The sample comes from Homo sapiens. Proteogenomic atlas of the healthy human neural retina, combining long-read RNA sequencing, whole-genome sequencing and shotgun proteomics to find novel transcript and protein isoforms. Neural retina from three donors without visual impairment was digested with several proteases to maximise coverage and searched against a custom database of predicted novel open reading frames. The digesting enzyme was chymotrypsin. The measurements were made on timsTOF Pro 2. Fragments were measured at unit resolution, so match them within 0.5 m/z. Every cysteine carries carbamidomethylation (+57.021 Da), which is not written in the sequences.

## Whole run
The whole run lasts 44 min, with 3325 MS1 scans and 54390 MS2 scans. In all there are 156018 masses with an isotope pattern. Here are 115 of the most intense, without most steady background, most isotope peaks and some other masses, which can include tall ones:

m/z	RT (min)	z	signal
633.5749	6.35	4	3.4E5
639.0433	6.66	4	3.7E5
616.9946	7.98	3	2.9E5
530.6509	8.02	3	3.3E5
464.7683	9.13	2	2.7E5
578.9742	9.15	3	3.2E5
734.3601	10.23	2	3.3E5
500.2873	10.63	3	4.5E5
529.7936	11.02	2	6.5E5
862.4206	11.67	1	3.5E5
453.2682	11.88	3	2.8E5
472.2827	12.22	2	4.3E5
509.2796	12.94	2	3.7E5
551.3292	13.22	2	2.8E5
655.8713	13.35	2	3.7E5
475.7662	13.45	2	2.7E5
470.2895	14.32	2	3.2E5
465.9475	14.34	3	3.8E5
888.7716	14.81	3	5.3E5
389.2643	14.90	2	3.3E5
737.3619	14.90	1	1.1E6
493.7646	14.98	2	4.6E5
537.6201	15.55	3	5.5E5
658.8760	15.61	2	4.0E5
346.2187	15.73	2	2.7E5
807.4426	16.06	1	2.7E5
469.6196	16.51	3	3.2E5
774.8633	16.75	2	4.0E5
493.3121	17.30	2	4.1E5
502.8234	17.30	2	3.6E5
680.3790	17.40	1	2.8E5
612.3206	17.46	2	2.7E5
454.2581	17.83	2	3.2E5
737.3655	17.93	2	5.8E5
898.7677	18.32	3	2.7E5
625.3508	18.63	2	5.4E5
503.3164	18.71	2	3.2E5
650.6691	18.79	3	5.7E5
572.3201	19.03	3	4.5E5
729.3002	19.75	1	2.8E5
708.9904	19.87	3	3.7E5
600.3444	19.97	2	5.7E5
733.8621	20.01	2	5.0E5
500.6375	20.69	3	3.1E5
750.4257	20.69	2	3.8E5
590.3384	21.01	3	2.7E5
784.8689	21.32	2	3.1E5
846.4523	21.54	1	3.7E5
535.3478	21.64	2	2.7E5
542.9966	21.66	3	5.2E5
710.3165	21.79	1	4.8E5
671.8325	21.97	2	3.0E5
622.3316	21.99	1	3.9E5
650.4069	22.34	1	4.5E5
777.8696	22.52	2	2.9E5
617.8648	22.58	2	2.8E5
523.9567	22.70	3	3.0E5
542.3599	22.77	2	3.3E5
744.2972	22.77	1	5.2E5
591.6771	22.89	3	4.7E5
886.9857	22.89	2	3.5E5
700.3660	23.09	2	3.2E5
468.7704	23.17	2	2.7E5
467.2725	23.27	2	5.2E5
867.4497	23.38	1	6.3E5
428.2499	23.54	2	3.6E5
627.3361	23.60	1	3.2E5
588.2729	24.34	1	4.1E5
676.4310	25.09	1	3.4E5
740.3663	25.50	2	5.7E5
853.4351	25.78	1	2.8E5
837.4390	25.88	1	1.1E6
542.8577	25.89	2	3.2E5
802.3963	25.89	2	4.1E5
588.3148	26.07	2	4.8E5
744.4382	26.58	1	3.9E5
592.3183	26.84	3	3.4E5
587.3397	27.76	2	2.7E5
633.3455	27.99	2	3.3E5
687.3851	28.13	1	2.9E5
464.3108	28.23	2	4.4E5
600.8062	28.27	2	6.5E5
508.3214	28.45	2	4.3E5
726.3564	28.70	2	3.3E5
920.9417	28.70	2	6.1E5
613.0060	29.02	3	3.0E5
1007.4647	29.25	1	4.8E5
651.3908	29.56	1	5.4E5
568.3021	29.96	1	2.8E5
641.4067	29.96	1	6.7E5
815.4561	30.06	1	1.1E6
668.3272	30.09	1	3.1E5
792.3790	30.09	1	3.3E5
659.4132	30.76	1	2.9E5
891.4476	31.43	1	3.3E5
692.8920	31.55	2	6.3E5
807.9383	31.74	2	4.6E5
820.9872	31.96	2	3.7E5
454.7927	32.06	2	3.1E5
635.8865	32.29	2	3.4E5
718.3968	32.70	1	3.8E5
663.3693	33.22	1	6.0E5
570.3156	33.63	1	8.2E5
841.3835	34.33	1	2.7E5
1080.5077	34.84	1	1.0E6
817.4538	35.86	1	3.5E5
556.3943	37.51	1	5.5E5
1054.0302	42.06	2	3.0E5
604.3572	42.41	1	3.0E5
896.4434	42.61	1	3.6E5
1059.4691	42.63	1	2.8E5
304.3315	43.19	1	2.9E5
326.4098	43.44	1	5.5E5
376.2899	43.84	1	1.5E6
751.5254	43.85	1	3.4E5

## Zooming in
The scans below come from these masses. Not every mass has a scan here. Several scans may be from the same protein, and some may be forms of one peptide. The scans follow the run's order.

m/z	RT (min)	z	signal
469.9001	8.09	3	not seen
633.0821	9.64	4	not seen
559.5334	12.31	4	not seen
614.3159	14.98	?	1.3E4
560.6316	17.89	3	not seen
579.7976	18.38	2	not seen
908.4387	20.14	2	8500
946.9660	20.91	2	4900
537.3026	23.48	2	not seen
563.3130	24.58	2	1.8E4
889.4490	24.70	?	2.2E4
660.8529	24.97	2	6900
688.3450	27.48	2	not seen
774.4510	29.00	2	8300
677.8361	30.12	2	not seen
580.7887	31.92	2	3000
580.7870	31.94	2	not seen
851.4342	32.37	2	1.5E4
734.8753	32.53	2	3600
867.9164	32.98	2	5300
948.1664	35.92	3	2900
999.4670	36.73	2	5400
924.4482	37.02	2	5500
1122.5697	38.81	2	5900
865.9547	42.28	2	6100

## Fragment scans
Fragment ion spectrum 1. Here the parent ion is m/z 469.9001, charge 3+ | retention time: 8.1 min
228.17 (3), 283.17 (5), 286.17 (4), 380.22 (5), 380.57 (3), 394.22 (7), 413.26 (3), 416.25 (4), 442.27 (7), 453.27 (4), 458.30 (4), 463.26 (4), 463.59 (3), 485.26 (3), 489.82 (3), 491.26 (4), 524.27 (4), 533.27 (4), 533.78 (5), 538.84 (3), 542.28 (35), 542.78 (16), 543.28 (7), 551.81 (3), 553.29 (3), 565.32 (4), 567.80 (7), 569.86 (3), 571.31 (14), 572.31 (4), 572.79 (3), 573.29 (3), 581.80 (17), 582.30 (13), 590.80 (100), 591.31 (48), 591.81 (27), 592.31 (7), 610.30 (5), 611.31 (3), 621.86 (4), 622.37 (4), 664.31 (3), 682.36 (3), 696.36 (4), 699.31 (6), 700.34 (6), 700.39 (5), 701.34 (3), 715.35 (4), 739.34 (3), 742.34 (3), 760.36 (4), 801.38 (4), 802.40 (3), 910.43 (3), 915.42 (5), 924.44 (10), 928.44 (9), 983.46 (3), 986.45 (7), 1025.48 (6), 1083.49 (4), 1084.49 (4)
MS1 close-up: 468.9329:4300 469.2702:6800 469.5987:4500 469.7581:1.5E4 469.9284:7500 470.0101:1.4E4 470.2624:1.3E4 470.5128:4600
Labelled peaks: {"442.27": "y4", "571.31": "y5 +E", "700.34": "y6 +E", "801.38": "y7 +T", "915.42": "y8 +N", "458.30": "y8++", "986.45": "y9 +A", "1083.49": "y10 +P", "542.28": "y10++", "590.80": "y11++ +P", "228.17": "b2 +VQ", "553.29": "y5-H2O", "581.80": "y11-H2O++", "572.31": "y5 M+1"}
Ranked matches:
1. VQPPANTEEGKTH, 99%
Source protein: Cordon-bleu protein-like 1 (COBLL1, Q53SF7)

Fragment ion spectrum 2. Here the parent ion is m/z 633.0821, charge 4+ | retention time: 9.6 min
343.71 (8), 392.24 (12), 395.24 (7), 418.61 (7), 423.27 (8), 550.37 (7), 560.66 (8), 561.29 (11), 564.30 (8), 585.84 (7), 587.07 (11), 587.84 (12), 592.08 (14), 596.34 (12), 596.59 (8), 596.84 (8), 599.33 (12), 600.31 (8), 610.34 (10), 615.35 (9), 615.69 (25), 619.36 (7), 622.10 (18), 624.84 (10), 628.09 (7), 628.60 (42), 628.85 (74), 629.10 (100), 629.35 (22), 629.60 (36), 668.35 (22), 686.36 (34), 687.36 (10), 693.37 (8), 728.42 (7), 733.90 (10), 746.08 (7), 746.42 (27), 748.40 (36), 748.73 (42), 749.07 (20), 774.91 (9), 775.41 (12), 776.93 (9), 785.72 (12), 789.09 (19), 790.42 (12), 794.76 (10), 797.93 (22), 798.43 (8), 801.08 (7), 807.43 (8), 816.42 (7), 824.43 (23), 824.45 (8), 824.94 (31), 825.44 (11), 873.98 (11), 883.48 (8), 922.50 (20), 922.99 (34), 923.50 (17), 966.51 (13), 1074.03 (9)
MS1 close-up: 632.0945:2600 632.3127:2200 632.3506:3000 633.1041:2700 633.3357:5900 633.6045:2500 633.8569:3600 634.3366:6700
Labelled peaks: {"550.37": "y4", "807.43": "y6 +QE", "624.84": "y10++", "774.91": "y13++ +GRS", "824.43": "y14++ +V", "873.98": "y15++ +V", "922.50": "y16++ +P", "966.51": "y17++ +S", "1074.03": "y19++ +SQ", "748.73": "y20+++ +P", "599.33": "b6", "686.36": "b7 +S", "343.71": "b7++", "392.24": "b8++ +P", "733.90": "b15++", "797.93": "b16++ +Q", "790.42": "y6-NH3", "668.35": "y11++ or b7-H2O", "746.42": "y12++ or b21+++", "789.09": "b16-H2O++ or b22+++", "628.85": "parent-H2O++++", "687.36": "b7 M+1"}
Ranked matches:
1. KGTPSQSPVVGRSQGQQQEKKQF, 99%
Source protein: Arf-GAP domain and FG repeat-containing protein 1 (AGFG1, P52594)

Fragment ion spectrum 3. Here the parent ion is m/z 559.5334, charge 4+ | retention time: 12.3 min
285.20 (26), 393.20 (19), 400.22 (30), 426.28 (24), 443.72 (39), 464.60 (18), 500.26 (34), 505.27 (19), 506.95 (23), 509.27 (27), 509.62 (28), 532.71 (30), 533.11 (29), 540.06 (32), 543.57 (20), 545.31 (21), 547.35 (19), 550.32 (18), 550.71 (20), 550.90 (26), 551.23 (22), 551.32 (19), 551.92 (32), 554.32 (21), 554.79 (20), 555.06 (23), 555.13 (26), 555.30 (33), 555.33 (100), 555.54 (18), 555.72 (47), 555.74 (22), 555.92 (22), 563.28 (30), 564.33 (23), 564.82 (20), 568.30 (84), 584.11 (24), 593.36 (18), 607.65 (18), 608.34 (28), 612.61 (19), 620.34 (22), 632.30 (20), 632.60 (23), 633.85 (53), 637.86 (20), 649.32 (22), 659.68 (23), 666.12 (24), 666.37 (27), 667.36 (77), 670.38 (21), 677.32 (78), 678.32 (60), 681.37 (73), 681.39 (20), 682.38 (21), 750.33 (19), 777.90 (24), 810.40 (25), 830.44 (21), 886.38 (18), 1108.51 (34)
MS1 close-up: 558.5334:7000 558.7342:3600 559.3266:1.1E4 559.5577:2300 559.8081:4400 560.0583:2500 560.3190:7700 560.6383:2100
Labelled peaks: {"568.30": "y4", "681.37": "y5 +I", "810.40": "y6 +E", "1108.51": "y9 +PSN", "554.79": "y9++", "667.36": "y11++ +PK", "285.20": "b2 +RQ", "400.22": "b3 +D", "563.28": "b4 +Y", "677.32": "b5 +N", "500.26": "b8++ +PKP", "777.90": "b13++", "550.32": "y4-H2O", "551.23": "y4-NH3", "545.31": "b4-H2O", "649.32": "a5"}
Ranked matches:
1. RQDYNPKPKPSNEITREY, 99%
Source protein: Cordon-bleu protein-like 1 (COBLL1, Q53SF7)

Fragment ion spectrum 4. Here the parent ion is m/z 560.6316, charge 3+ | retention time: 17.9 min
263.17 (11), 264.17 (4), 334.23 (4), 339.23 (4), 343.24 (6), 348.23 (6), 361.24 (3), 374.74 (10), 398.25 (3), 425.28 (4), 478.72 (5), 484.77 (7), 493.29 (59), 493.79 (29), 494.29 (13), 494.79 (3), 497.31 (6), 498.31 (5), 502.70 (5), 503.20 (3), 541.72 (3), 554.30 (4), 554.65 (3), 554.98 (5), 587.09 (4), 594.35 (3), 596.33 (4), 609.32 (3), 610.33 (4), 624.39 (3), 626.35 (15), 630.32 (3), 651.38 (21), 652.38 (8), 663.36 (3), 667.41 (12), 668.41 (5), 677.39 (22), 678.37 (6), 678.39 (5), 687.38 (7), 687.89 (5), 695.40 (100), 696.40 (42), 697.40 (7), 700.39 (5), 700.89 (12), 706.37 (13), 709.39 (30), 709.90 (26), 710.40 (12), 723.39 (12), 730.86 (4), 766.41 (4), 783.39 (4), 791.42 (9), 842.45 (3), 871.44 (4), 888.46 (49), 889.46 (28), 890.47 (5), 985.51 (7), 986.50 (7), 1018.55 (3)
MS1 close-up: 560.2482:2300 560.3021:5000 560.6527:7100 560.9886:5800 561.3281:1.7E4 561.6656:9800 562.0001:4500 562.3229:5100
Labelled peaks: {"263.17": "y2 +PF", "663.36": "y6", "791.42": "y8 +GA", "888.46": "y9 +P", "985.51": "y10 +P", "493.29": "y10++", "343.24": "b3 +VSR", "497.31": "b5 +PG", "594.35": "b6 +P", "695.40": "b7 +T", "348.23": "b7++", "709.39": "b15++", "677.39": "b7-H2O", "667.41": "a7", "696.40": "b7 M+1"}
Ranked matches:
1. VSRPGPTPPGAKASNPF, 99%
Source protein: Epsin-1 (EPN1, Q9Y6I3)

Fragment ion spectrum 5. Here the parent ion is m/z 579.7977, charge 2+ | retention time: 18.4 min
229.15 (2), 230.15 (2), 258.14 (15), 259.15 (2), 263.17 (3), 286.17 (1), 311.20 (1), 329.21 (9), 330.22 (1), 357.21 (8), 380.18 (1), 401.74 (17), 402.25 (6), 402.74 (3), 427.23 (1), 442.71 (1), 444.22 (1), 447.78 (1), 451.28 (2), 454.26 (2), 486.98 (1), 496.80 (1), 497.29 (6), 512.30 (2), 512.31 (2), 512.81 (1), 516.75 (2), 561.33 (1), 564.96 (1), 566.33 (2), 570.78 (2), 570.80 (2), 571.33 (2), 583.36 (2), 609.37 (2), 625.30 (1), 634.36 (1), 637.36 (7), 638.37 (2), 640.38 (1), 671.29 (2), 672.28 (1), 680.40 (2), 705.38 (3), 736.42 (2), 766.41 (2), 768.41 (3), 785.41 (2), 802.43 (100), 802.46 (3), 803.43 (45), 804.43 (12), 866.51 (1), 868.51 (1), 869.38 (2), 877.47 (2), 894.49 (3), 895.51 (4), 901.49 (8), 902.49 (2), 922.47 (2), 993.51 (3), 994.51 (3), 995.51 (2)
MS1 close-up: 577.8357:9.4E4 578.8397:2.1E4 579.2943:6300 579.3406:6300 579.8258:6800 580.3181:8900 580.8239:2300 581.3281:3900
Labelled peaks: {"705.38": "y7", "802.43": "y8 +P", "401.74": "y8++", "901.49": "y9 +V", "258.14": "b3 +AGE", "357.21": "b4 +V", "768.41": "b8", "922.47": "b10 +PG", "993.51": "b11 +A", "329.21": "a4", "894.49": "a10", "902.49": "y9 M+1"}
Ranked matches:
1. AGEVPARSPGAF, 99%
Source protein: Epsin-1 (EPN1, Q9Y6I3)

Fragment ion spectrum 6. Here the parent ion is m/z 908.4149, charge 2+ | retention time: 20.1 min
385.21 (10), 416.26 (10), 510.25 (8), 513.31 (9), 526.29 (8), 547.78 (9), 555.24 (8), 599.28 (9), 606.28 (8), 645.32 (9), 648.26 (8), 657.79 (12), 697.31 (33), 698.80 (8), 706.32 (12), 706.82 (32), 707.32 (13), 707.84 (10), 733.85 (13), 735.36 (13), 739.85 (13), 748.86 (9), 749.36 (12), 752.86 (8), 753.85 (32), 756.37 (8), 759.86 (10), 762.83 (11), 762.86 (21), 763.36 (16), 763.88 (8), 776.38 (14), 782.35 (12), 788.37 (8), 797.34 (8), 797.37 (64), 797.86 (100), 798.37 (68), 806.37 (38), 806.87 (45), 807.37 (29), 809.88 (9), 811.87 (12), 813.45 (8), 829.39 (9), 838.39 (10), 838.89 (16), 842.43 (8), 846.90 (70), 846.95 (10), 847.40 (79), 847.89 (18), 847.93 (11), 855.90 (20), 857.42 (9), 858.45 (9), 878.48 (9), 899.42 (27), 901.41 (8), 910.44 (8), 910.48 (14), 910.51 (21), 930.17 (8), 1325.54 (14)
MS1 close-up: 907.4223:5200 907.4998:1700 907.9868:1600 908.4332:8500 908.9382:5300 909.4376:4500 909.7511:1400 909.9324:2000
Labelled peaks: none made
Ranked matches: unassigned

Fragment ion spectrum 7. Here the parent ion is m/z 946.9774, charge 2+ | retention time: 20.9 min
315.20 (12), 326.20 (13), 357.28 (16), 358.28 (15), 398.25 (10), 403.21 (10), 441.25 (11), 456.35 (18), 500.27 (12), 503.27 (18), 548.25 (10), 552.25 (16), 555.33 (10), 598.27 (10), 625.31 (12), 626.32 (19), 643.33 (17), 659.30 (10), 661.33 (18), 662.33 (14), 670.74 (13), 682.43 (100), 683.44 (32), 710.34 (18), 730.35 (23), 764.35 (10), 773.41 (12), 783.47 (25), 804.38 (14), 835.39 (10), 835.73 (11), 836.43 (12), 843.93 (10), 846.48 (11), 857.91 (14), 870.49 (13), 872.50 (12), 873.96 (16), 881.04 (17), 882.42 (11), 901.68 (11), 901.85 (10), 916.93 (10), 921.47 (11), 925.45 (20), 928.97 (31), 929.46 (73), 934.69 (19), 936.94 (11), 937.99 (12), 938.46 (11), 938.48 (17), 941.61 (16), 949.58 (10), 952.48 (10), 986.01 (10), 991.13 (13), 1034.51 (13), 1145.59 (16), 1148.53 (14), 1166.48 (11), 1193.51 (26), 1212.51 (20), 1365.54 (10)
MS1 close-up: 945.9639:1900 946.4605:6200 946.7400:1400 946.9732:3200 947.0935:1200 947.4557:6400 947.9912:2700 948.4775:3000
Labelled peaks: {"357.28": "y3 +KPL", "456.35": "y4 +V", "682.43": "y6 +PE", "783.47": "y7 +T", "870.49": "y8 +S", "1145.59": "y11 +STS", "503.27": "b6", "661.33": "b8 +SA", "835.39": "b10 +SS", "398.25": "b5-H2O", "643.33": "b8-H2O", "730.35": "b9-H2O", "1193.51": "b14-H2O", "937.99": "parent-H2O++", "683.44": "y6 M+1"}
Ranked matches:
1. ASISGSSASSTSSTPEVKPL, 99%
Source protein: Arf-GAP domain and FG repeat-containing protein 1 (AGFG1, P52594)

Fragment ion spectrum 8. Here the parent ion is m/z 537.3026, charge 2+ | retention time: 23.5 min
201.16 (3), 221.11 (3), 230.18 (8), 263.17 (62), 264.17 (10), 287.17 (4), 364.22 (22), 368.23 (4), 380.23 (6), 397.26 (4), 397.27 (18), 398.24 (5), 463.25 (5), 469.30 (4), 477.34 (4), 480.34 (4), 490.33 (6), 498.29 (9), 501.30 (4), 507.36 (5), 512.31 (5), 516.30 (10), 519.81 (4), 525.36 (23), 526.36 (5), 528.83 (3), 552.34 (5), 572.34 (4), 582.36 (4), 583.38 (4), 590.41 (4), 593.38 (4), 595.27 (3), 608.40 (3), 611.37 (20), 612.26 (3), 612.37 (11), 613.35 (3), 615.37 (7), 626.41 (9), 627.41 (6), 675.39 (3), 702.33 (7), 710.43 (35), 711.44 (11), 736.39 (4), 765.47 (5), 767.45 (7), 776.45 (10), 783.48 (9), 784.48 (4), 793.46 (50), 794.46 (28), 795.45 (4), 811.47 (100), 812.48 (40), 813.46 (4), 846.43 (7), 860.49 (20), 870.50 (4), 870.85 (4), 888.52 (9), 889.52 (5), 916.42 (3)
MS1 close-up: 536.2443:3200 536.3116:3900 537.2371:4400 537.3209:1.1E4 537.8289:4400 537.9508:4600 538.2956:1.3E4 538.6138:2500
Labelled peaks: {"263.17": "y2 +PF", "364.22": "y3 +T", "463.25": "y4 +V", "888.52": "y8", "287.17": "b3 +GQT", "512.31": "b5 +KP", "611.37": "b6 +V", "710.43": "b7 +V", "811.47": "b8 +T", "870.50": "y8-H2O", "397.27": "b4-H2O", "593.38": "b6-H2O", "793.46": "b8-H2O", "783.48": "a8", "612.26": "b6 M+1", "711.44": "b7 M+1", "812.48": "b8 M+1", "889.52": "y8 M+1"}
Ranked matches:
1. GQTKPVVTPF, 99%
Source protein: Arf-GAP domain and FG repeat-containing protein 1 (AGFG1, P52594)

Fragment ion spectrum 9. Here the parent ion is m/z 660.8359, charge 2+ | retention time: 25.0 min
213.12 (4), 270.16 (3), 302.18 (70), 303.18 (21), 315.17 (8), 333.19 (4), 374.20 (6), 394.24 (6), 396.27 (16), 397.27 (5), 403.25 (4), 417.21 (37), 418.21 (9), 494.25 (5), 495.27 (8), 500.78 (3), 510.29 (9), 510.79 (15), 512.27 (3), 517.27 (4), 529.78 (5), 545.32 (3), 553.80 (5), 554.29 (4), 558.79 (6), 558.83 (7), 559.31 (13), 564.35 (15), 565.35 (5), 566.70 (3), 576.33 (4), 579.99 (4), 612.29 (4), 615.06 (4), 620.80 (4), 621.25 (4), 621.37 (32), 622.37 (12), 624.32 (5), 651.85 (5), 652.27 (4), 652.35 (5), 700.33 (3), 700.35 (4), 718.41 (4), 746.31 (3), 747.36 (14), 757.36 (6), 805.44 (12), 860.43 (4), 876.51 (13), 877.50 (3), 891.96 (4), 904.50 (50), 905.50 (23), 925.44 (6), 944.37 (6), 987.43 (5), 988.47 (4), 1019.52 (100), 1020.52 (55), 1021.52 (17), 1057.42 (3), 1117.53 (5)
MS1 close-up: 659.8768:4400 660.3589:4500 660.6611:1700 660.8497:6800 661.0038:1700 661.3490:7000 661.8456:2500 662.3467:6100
Labelled peaks: {"302.18": "y2 +PW", "417.21": "y3 +D", "757.36": "y7", "925.44": "y9 +PA", "396.27": "b4", "564.35": "b6 +PA", "621.37": "b7 +G", "718.41": "b8 +P", "805.44": "b9 +S", "904.50": "b10 +V", "1019.52": "b11 +D", "510.29": "b11++", "876.51": "a10", "651.85": "parent-H2O++", "397.27": "b4 M+1", "418.21": "y3 M+1", "565.35": "b6 M+1", "622.37": "b7 M+1", "905.50": "b10 M+1", "1020.52": "b11 M+1"}
Ranked matches:
1. RPAAPAGPSVDPW, 99%
Source protein: Epsin-1 (EPN1, Q9Y6I3)

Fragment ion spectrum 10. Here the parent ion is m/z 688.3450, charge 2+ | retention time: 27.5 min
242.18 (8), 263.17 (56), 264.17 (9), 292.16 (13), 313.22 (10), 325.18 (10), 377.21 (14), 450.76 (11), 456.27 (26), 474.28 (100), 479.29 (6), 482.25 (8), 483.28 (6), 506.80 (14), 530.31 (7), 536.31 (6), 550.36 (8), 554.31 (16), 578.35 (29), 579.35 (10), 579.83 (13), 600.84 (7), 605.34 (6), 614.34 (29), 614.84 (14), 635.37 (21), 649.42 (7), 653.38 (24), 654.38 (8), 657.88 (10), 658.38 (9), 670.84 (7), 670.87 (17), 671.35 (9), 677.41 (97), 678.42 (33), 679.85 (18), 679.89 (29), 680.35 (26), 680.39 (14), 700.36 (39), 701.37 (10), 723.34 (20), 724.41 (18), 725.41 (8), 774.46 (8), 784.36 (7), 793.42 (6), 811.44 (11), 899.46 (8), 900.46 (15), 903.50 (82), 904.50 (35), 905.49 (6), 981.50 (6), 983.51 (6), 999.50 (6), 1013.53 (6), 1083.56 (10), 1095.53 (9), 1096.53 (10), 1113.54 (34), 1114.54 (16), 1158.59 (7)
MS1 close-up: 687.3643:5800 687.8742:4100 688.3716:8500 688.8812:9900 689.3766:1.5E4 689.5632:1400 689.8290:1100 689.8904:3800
Labelled peaks: {"263.17": "y2 +PF", "377.21": "y3 +N", "723.34": "y7", "242.18": "b3 +VAA", "313.22": "b4 +A", "554.31": "b7 +GPS", "653.38": "b8 +V", "811.44": "b10 +AS", "999.50": "b12 +ST", "1113.54": "b13 +N", "536.31": "b7-H2O", "635.37": "b8-H2O", "793.42": "b10-H2O", "981.50": "b12-H2O", "1095.53": "b13-H2O", "1096.53": "b13-NH3", "654.38": "b8 M+1", "1114.54": "b13 M+1"}
Ranked matches:
1. VAAAGPSVASSTNPF, 99%
Source protein: Arf-GAP domain and FG repeat-containing protein 1 (AGFG1, P52594)

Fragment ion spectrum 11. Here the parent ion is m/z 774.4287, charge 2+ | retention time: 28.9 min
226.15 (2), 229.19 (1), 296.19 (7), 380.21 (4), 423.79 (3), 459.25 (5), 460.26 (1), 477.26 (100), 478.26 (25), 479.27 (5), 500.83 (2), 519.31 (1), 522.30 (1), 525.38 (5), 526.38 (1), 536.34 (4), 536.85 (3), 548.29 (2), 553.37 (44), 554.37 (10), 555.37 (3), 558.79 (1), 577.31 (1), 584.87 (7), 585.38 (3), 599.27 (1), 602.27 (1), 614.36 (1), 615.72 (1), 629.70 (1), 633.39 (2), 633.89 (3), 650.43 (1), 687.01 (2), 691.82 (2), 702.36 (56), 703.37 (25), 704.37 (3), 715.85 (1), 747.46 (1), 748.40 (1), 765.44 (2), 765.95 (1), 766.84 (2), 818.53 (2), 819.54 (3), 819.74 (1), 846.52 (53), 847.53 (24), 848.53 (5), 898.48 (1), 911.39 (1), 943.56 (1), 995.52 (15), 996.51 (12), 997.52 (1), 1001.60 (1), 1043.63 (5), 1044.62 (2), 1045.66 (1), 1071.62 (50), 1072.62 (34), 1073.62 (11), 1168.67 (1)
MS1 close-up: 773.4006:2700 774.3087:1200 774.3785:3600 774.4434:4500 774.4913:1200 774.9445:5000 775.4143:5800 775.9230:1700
Labelled peaks: {"380.21": "y3 +PTY", "477.26": "y4 +P", "548.29": "y5 +A", "702.36": "y7 +PG", "995.52": "y10 +PPV", "553.37": "b5", "846.52": "b8 +PPV", "423.79": "b8++", "500.83": "b10++ +PG", "1071.62": "b11 +A", "584.87": "b12++ +P", "459.25": "y4-H2O", "536.34": "b5-NH3", "525.38": "a5", "1043.63": "a11", "765.44": "parent-H2O++", "460.26": "y4-H2O M+1", "478.26": "y4 M+1", "554.37": "b5 M+1", "703.37": "y7 M+1", "847.53": "b8 M+1", "1072.62": "b11 M+1"}
Ranked matches:
1. RLSPVPPVPGAPPTY, 99%
Source protein: Epsin-1 (EPN1, Q9Y6I3)

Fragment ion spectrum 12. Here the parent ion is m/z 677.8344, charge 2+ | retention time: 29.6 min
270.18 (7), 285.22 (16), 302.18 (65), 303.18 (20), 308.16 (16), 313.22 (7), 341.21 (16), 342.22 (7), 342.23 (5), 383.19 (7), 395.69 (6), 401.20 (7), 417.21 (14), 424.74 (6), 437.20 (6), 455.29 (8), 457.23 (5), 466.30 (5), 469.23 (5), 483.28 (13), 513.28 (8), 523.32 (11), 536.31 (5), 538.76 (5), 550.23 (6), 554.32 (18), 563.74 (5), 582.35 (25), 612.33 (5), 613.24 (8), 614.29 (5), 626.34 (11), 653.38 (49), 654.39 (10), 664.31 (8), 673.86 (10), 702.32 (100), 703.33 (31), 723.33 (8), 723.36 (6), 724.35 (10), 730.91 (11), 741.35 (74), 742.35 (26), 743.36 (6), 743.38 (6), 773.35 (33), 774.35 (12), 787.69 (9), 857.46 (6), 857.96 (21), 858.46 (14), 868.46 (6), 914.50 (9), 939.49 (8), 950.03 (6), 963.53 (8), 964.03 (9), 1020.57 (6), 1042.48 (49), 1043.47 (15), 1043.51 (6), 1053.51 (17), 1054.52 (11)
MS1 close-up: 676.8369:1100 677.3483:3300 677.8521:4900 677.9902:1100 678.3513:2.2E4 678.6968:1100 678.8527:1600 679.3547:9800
Labelled peaks: {"302.18": "y2 +PW", "417.21": "y3 +D", "702.32": "y6 +PTS", "773.35": "y7 +A", "1042.48": "y10 +PTA", "313.22": "b4", "582.35": "b7 +PTA", "653.38": "b8 +A", "1053.51": "b12", "285.22": "a4", "483.28": "a6", "554.32": "a7", "654.39": "b8 M+1", "703.33": "y6 M+1", "774.35": "y7 M+1", "1043.47": "y10 M+1", "1054.52": "b12 M+1"}
Ranked matches:
1. AAAVPTAAPTSDPW, 90%
Source protein: Epsin-1 (EPN1, Q9Y6I3)

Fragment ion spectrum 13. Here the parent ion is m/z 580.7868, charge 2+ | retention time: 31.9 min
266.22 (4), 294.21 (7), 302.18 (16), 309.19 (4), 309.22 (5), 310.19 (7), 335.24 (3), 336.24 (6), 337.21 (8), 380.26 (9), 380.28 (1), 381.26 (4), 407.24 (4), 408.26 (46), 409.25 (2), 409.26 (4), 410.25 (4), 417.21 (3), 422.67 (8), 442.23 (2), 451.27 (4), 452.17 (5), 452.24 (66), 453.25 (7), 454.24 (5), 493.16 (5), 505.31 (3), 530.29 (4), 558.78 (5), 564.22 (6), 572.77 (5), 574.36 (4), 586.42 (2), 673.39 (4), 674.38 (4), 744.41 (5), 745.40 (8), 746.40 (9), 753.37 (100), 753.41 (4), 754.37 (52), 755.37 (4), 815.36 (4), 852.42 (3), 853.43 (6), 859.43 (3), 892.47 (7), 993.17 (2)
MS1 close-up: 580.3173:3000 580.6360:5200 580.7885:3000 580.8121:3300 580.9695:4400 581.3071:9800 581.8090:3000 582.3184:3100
Labelled peaks: {"302.18": "y2 +PW", "417.21": "y3 +D", "753.37": "y7", "852.42": "y8 +V", "309.22": "b4", "408.26": "b5 +V", "505.31": "b6 +P", "673.39": "b8 +PA", "744.41": "b9 +A", "859.43": "b10 +D", "380.26": "a5", "574.36": "a7", "409.25": "b5 M+1"}
Ranked matches:
1. GGPPVPPAADPW, 99%
Source protein: Epsin-1 (EPN1, Q9Y6I3)

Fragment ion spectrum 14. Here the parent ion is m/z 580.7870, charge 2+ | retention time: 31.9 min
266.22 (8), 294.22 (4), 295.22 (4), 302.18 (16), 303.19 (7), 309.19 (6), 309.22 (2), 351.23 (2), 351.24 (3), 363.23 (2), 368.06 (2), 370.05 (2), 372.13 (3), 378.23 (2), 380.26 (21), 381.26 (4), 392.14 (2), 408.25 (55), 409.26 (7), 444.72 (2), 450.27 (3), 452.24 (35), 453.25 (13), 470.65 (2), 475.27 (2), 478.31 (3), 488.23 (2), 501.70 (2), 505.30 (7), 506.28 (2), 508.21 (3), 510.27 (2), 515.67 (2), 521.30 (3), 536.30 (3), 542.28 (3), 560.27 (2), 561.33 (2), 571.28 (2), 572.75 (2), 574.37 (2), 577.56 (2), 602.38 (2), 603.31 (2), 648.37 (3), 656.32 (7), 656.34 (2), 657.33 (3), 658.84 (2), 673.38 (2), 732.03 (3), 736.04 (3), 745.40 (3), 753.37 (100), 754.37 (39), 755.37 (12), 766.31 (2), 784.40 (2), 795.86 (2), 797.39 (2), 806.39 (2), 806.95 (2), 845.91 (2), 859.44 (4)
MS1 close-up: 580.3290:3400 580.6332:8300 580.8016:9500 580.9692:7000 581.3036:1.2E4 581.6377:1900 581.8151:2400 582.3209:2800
Same precursor as scan 13 and at about the same time. Recurring here: that scan's b4, b5, b6, b8, b10, y2 and y7.
Labelled peaks: {"302.18": "y2 +PW", "488.23": "y4 +AD", "656.32": "y6 +PA", "753.37": "y7 +P", "309.19": "b4", "408.25": "b5 +V", "505.30": "b6 +P", "602.38": "b7 +P", "673.38": "b8 +A", "859.44": "b10 +AD", "380.26": "a5", "574.37": "a7", "409.26": "b5 M+1", "506.28": "b6 M+1", "754.37": "y7 M+1"}
Ranked matches:
1. GGPPVPPAADPW, 99%
Source protein: Epsin-1 (EPN1, Q9Y6I3)

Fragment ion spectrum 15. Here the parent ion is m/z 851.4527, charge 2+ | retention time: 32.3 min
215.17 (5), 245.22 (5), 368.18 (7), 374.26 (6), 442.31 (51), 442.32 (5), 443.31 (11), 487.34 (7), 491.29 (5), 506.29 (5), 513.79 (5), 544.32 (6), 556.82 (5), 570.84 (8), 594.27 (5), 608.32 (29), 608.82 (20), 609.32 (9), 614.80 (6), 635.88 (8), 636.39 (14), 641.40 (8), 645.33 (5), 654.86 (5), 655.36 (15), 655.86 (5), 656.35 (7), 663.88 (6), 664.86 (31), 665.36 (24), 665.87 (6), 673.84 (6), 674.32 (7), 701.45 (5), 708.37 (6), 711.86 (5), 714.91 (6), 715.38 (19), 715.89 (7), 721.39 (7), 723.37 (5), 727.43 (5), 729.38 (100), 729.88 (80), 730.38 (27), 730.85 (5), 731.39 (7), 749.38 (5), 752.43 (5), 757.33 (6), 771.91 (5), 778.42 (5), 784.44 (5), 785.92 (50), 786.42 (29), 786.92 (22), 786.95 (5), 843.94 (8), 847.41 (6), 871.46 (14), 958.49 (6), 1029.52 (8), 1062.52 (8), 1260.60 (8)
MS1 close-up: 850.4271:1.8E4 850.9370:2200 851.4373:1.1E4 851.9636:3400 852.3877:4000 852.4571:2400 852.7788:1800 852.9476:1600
Labelled peaks: {"245.22": "y2 +LL", "374.26": "y3 +E", "487.34": "y4 +L", "1062.52": "y11", "1260.60": "y13 +PT", "442.31": "b4", "727.43": "b7 +PTS", "784.44": "b8 +G", "871.46": "b9 +S", "958.49": "b10 +S", "1029.52": "b11 +A", "608.32": "b13++ +GE", "664.86": "b14++ +L", "729.38": "b15++ +E", "785.92": "b16++ +L", "655.36": "y6-H2O"}
Ranked matches:
1. RTALPTSGSSAGELELL, 99%
Source protein: Epsin-1 (EPN1, Q9Y6I3)

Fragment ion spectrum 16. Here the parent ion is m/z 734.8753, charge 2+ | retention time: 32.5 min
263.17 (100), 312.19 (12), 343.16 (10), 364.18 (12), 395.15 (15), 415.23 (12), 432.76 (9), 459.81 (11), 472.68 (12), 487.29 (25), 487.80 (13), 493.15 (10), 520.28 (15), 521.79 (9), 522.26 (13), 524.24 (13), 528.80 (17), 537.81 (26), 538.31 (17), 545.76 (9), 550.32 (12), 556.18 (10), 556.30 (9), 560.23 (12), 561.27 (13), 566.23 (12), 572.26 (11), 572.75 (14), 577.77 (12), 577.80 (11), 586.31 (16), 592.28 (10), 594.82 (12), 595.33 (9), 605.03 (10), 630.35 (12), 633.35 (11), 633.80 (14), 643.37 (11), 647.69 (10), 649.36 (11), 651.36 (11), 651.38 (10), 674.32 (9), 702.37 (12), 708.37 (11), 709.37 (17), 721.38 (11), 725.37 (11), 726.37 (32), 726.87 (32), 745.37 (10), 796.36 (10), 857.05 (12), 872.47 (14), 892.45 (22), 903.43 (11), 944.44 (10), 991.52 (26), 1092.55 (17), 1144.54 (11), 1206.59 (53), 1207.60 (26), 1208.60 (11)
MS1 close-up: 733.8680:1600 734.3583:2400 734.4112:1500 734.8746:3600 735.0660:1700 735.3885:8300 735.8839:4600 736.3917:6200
Labelled peaks: {"263.17": "y2 +PF", "1144.54": "y12", "550.32": "b7", "651.36": "b8 +T", "708.37": "b9 +G", "892.45": "b11 +PS", "991.52": "b12 +V", "1092.55": "b13 +T", "1206.59": "b14 +N", "560.23": "y5-NH3", "364.18": "b5-H2O", "633.35": "b8-H2O", "522.26": "a7", "1207.60": "b14 M+1"}
Ranked matches:
1. LPGGGPATGPSVTNPF, 99%
Source protein: Epsin-1 (EPN1, Q9Y6I3)

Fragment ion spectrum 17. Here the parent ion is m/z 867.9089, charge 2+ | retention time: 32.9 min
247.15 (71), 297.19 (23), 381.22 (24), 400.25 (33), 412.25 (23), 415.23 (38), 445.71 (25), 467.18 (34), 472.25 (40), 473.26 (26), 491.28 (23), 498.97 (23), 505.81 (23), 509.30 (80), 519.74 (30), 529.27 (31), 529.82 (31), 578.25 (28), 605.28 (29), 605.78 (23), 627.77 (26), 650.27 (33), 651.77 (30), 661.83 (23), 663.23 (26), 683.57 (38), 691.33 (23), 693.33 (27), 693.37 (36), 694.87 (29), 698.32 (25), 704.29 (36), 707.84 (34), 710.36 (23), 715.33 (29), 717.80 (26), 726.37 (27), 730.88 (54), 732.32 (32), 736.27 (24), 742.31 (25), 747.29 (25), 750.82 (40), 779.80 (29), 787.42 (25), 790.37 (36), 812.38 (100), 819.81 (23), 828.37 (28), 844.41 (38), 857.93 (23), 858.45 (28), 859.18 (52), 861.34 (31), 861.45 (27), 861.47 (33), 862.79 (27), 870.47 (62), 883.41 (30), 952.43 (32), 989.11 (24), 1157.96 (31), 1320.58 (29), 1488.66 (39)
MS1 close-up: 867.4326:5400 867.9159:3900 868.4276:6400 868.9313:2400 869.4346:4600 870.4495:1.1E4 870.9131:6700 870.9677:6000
Labelled peaks: {"247.15": "y2 +PM", "415.23": "y4 +PA", "472.25": "y5 +G", "529.27": "y6 +G", "715.33": "y7 +W", "812.38": "y8 +P", "509.30": "b6", "1320.58": "b14", "1488.66": "b16 +PA", "698.32": "y7-NH3", "491.28": "b6-H2O", "578.25": "a7", "859.18": "parent-H2O++"}
Ranked matches:
1. TAPAPAPTTDPWGGPAPM, 90%
Source protein: Epsin-1 (EPN1, Q9Y6I3)

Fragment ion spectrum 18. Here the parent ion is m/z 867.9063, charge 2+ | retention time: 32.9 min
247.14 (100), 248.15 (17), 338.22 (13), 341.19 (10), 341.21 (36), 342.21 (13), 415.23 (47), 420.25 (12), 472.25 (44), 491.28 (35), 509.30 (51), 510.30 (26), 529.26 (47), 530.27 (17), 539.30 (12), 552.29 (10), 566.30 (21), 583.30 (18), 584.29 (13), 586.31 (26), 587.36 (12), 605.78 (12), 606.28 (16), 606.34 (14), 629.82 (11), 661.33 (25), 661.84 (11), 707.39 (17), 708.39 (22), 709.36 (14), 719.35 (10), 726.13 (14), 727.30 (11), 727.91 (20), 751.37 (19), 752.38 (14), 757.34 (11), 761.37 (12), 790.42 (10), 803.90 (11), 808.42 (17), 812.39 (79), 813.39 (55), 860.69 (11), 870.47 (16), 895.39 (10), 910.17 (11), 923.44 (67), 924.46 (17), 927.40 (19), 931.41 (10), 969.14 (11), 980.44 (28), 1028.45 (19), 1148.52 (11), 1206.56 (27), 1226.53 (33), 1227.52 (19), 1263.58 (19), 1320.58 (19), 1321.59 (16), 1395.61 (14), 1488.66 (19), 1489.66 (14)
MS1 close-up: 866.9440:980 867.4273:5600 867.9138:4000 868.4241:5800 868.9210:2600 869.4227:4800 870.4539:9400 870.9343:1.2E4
Same precursor as scan 17 and at about the same time. Shared peaks include that scan's b6, b14, b16, y2, y4, y5, y6 and y8.
Labelled peaks: {"247.14": "y2 +PM", "415.23": "y4 +PA", "472.25": "y5 +G", "529.26": "y6 +G", "812.39": "y8 +PW", "927.40": "y9 +D", "1028.45": "y10 +T", "1226.53": "y12 +PT", "341.21": "b4", "509.30": "b6 +PA", "606.28": "b7 +P", "707.39": "b8 +T", "808.42": "b9 +T", "923.44": "b10 +D", "1206.56": "b12 +PW", "1263.58": "b13 +G", "1320.58": "b14 +G", "1488.66": "b16 +PA", "420.25": "b5-H2O", "491.28": "b6-H2O", "790.42": "b9-H2O", "530.27": "y6 M+1", "924.46": "b10 M+1", "1227.52": "y12 M+1", "1321.59": "b14 M+1", "1489.66": "b16 M+1"}
Ranked matches:
1. TAPAPAPTTDPWGGPAPM, 99%
Source protein: Epsin-1 (EPN1, Q9Y6I3)

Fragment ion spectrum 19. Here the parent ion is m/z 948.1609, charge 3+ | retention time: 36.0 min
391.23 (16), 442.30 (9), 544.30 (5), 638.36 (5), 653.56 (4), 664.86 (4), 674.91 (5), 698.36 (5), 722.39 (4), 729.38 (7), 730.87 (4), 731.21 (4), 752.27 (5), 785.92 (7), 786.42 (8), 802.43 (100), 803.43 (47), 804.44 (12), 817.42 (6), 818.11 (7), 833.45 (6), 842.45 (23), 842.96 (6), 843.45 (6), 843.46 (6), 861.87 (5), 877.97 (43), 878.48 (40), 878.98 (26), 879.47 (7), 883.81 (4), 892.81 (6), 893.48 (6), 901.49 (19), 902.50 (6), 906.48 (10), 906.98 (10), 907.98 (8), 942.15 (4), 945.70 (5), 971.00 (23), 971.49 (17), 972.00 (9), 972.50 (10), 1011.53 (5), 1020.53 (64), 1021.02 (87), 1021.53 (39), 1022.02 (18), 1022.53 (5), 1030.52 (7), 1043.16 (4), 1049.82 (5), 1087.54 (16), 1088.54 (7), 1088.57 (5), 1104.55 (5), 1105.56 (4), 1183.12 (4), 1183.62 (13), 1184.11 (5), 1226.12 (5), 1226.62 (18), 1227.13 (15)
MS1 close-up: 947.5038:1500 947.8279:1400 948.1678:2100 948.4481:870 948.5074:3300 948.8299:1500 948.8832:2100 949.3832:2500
Labelled peaks: {"391.23": "y4", "802.43": "y8", "901.49": "y9 +V", "1030.52": "y10 +E", "1087.54": "y11 +G", "442.30": "b4", "664.86": "b14++", "729.38": "b15++ +E", "785.92": "b16++ +L", "842.45": "b17++ +L", "877.97": "b18++ +A", "906.48": "b19++ +G", "971.00": "b20++ +E", "1021.02": "b21++ +V", "1104.55": "b23++ +PA", "1226.62": "b25++ +RS", "803.43": "y8 M+1", "902.50": "y9 M+1", "1088.54": "y11 M+1"}
Ranked matches:
1. RTALPTSGSSAGELELLAGEVPARSPGAF selected as M+1, 99%
Source protein: Epsin-1 (EPN1, Q9Y6I3)

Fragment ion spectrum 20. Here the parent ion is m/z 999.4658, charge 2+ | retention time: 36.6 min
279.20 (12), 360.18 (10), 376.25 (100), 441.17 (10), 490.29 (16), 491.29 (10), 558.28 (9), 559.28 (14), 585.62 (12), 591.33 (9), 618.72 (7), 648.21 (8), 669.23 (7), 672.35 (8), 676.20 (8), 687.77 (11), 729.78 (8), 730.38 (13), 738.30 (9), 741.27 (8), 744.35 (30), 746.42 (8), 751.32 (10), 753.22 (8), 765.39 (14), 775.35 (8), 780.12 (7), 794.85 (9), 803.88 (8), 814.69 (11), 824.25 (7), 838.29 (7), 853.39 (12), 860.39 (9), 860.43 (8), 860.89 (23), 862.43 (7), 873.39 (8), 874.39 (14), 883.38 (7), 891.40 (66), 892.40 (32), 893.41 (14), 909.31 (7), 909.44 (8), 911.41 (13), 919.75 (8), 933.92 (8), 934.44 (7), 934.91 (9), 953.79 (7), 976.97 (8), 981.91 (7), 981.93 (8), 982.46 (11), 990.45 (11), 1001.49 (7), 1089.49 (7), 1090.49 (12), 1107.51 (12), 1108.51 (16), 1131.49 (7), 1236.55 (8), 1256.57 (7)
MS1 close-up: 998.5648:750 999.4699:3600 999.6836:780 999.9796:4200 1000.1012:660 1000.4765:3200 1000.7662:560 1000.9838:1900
Labelled peaks: {"279.20": "y2 +FL", "376.25": "y3 +P", "490.29": "y4 +N", "591.33": "y5 +T", "765.39": "y7 +SS", "909.44": "y9 +GS", "1107.51": "y11 +PT", "559.28": "b6", "744.35": "b8 +GQ", "891.40": "b9 +F", "1089.49": "b11 +PT", "1090.49": "y11-NH3", "1236.55": "y12-H2O", "441.17": "b5-NH3", "873.39": "b9-H2O", "874.39": "b9-NH3", "990.45": "parent-H2O++", "892.40": "b9 M+1"}
Ranked matches:
1. MTGAPTGQFPTGSSSTNPFL, 90%
Source protein: Arf-GAP domain and FG repeat-containing protein 1 (AGFG1, P52594)

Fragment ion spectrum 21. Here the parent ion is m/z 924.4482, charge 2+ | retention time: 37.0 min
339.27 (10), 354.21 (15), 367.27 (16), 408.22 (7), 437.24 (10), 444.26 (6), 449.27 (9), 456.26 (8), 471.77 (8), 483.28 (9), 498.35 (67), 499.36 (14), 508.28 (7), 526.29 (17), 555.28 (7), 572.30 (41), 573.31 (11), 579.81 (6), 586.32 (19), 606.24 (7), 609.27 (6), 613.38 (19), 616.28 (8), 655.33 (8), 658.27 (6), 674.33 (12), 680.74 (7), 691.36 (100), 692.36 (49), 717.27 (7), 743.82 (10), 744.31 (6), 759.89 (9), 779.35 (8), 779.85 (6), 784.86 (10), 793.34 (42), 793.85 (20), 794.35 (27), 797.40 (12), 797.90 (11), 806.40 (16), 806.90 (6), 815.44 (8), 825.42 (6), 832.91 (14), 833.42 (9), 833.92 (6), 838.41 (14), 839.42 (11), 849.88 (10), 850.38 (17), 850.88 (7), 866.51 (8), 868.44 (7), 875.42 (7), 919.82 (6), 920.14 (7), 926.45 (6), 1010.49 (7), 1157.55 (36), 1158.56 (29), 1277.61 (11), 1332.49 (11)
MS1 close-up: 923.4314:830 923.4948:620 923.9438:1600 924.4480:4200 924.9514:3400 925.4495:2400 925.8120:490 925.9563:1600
Labelled peaks: {"691.36": "y6", "838.41": "y7 +F", "354.21": "b3 +QQP", "572.30": "b5 +AF", "868.44": "b8 +PAQ", "1010.49": "b10 +AA", "1157.55": "b11 +F", "449.27": "y4-NH3", "674.33": "y6-NH3", "408.22": "b4-NH3", "555.28": "b5-NH3", "850.38": "b8-H2O", "573.31": "b5 M+1", "692.36": "y6 M+1", "1158.56": "b11 M+1"}
Ranked matches:
1. QQPAFPAQAAFPQQTAF, 60%
Source protein: Arf-GAP domain and FG repeat-containing protein 1 (AGFG1, P52594), if the peptide is right

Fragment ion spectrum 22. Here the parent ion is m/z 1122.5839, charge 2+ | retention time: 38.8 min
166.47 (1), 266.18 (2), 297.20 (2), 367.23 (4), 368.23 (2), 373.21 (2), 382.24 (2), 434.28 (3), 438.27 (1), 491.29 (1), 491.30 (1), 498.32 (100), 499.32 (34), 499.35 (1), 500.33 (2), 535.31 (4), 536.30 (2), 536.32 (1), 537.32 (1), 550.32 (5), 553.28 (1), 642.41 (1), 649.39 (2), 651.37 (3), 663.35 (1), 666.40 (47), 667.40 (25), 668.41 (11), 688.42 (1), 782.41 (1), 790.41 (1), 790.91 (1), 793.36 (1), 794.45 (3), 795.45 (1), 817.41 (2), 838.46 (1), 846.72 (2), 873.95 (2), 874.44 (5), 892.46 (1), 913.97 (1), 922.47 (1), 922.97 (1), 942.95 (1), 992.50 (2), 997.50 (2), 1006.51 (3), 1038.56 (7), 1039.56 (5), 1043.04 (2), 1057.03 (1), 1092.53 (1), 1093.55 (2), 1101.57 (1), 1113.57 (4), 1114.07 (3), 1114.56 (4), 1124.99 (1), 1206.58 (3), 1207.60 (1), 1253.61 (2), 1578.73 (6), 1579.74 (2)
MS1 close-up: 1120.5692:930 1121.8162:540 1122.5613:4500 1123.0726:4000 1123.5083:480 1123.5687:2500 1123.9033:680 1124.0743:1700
Relative to scan 16, the neutral mass is about 775.42 Da heavier. Shared peaks include that scan's b7, b8 and b14. Shifted by that mass: that scan's y2 to 1038.56 (y10 here).
Labelled peaks: {"498.32": "y5", "666.40": "y7 +PA", "794.45": "y8 +Q", "1038.56": "y10 +PF", "382.24": "b5", "550.32": "b7 +PA", "651.37": "b8 +T", "1206.58": "b14", "1578.73": "b17 +PFQ", "874.44": "b11-H2O", "1113.57": "parent-H2O++", "499.32": "y5 M+1", "667.40": "y7 M+1", "795.45": "y8 M+1", "1039.56": "y10 M+1", "1207.60": "b14 M+1", "1579.74": "b17 M+1"}
Ranked matches:
1. LPGGGPATGPSVTNPFQPAPPATL, 90%
Source protein: Epsin-1 (EPN1, Q9Y6I3)

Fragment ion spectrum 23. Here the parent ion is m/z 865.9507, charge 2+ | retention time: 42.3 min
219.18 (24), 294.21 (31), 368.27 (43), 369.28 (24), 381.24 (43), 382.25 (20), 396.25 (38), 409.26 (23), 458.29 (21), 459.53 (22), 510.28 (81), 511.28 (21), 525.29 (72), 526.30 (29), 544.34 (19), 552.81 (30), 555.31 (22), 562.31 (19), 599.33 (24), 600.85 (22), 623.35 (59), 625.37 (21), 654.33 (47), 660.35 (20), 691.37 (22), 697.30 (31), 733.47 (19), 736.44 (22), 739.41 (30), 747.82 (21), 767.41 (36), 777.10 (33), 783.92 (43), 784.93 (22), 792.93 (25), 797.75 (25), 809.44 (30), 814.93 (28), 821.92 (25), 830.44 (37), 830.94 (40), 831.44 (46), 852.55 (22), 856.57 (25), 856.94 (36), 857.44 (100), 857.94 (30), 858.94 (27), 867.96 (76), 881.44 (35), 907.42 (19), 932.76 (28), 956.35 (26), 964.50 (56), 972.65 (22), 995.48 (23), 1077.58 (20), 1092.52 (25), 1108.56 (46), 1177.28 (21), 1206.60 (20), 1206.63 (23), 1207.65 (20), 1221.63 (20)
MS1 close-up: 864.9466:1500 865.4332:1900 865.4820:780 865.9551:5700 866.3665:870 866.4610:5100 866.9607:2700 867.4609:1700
Labelled peaks: {"294.21": "y2 +KF", "381.24": "y3 +S", "510.28": "y4 +E", "623.35": "y5 +L", "736.44": "y6 +I", "964.50": "y8 +NN", "1077.58": "y9 +I", "1206.63": "y10 +E", "830.44": "y14++", "396.25": "b4", "525.29": "b5 +E", "654.33": "b6 +E", "767.41": "b7 +I", "881.44": "b8 +N", "995.48": "b9 +N", "1108.56": "b10 +I", "1221.63": "b11 +L", "368.27": "a4", "739.41": "a7", "857.44": "parent-H2O++", "511.28": "y4 M+1", "526.30": "b5 M+1", "1207.65": "y10 M+1"}
Ranked matches:
1. APNLEEINNILESKF, 99%
Source protein: Cordon-bleu protein-like 1 (COBLL1, Q53SF7)

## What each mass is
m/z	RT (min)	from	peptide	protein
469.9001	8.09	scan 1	VQPPANTEEGKTH	COBLL1
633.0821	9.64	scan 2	KGTPSQSPVVGRSQGQQQEKKQF	AGFG1
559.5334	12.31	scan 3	RQDYNPKPKPSNEITREY	COBLL1
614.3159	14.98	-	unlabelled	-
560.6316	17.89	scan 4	VSRPGPTPPGAKASNPF	EPN1
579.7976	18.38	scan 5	AGEVPARSPGAF	EPN1
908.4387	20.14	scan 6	unlabelled	-
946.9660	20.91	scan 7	ASISGSSASSTSSTPEVKPL	AGFG1
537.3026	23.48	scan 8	GQTKPVVTPF	AGFG1
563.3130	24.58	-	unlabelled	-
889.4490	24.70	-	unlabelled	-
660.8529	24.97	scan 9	RPAAPAGPSVDPW	EPN1
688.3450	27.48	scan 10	VAAAGPSVASSTNPF	AGFG1
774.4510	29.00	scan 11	RLSPVPPVPGAPPTY	EPN1
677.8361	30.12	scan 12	AAAVPTAAPTSDPW	EPN1
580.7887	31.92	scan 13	GGPPVPPAADPW	EPN1
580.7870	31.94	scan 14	GGPPVPPAADPW	EPN1
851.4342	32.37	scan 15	RTALPTSGSSAGELELL	EPN1
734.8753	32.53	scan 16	LPGGGPATGPSVTNPF	EPN1
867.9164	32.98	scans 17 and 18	TAPAPAPTTDPWGGPAPM	EPN1
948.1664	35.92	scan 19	RTALPTSGSSAGELELLAGEVPARSPGAF selected as M+1	EPN1
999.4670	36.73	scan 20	MTGAPTGQFPTGSSSTNPFL	AGFG1
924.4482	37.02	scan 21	QQPAFPAQAAFPQQTAF (uncertain)	AGFG1, if the peptide is right
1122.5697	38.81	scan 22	LPGGGPATGPSVTNPFQPAPPATL	EPN1
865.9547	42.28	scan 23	APNLEEINNILESKF	COBLL1

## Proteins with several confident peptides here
- Scans 1, 3 and 23: 3 peptides of Cordon-bleu protein-like 1 (COBLL1, Q53SF7). These scans cover residues 708-725, 839-853 and 1013-1025 of its 1128 residues.
- Scans 2, 7, 8, 10 and 20: 5 peptides of Arf-GAP domain and FG repeat-containing protein 1 (AGFG1, P52594). These scans cover residues 141-160, 175-197, 437-451, 520-529 and 543-562 of its 562 residues. Scan 21 may belong here too.
- Scans 4, 5, 9, 11, 12, 13, 14, 15, 16, 17, 18, 19 and 22: 11 peptides of Epsin-1 (EPN1, Q9Y6I3). These scans cover residues 265-308, 322-334, 411-439, 488-528 and 534-548 of its 576 residues.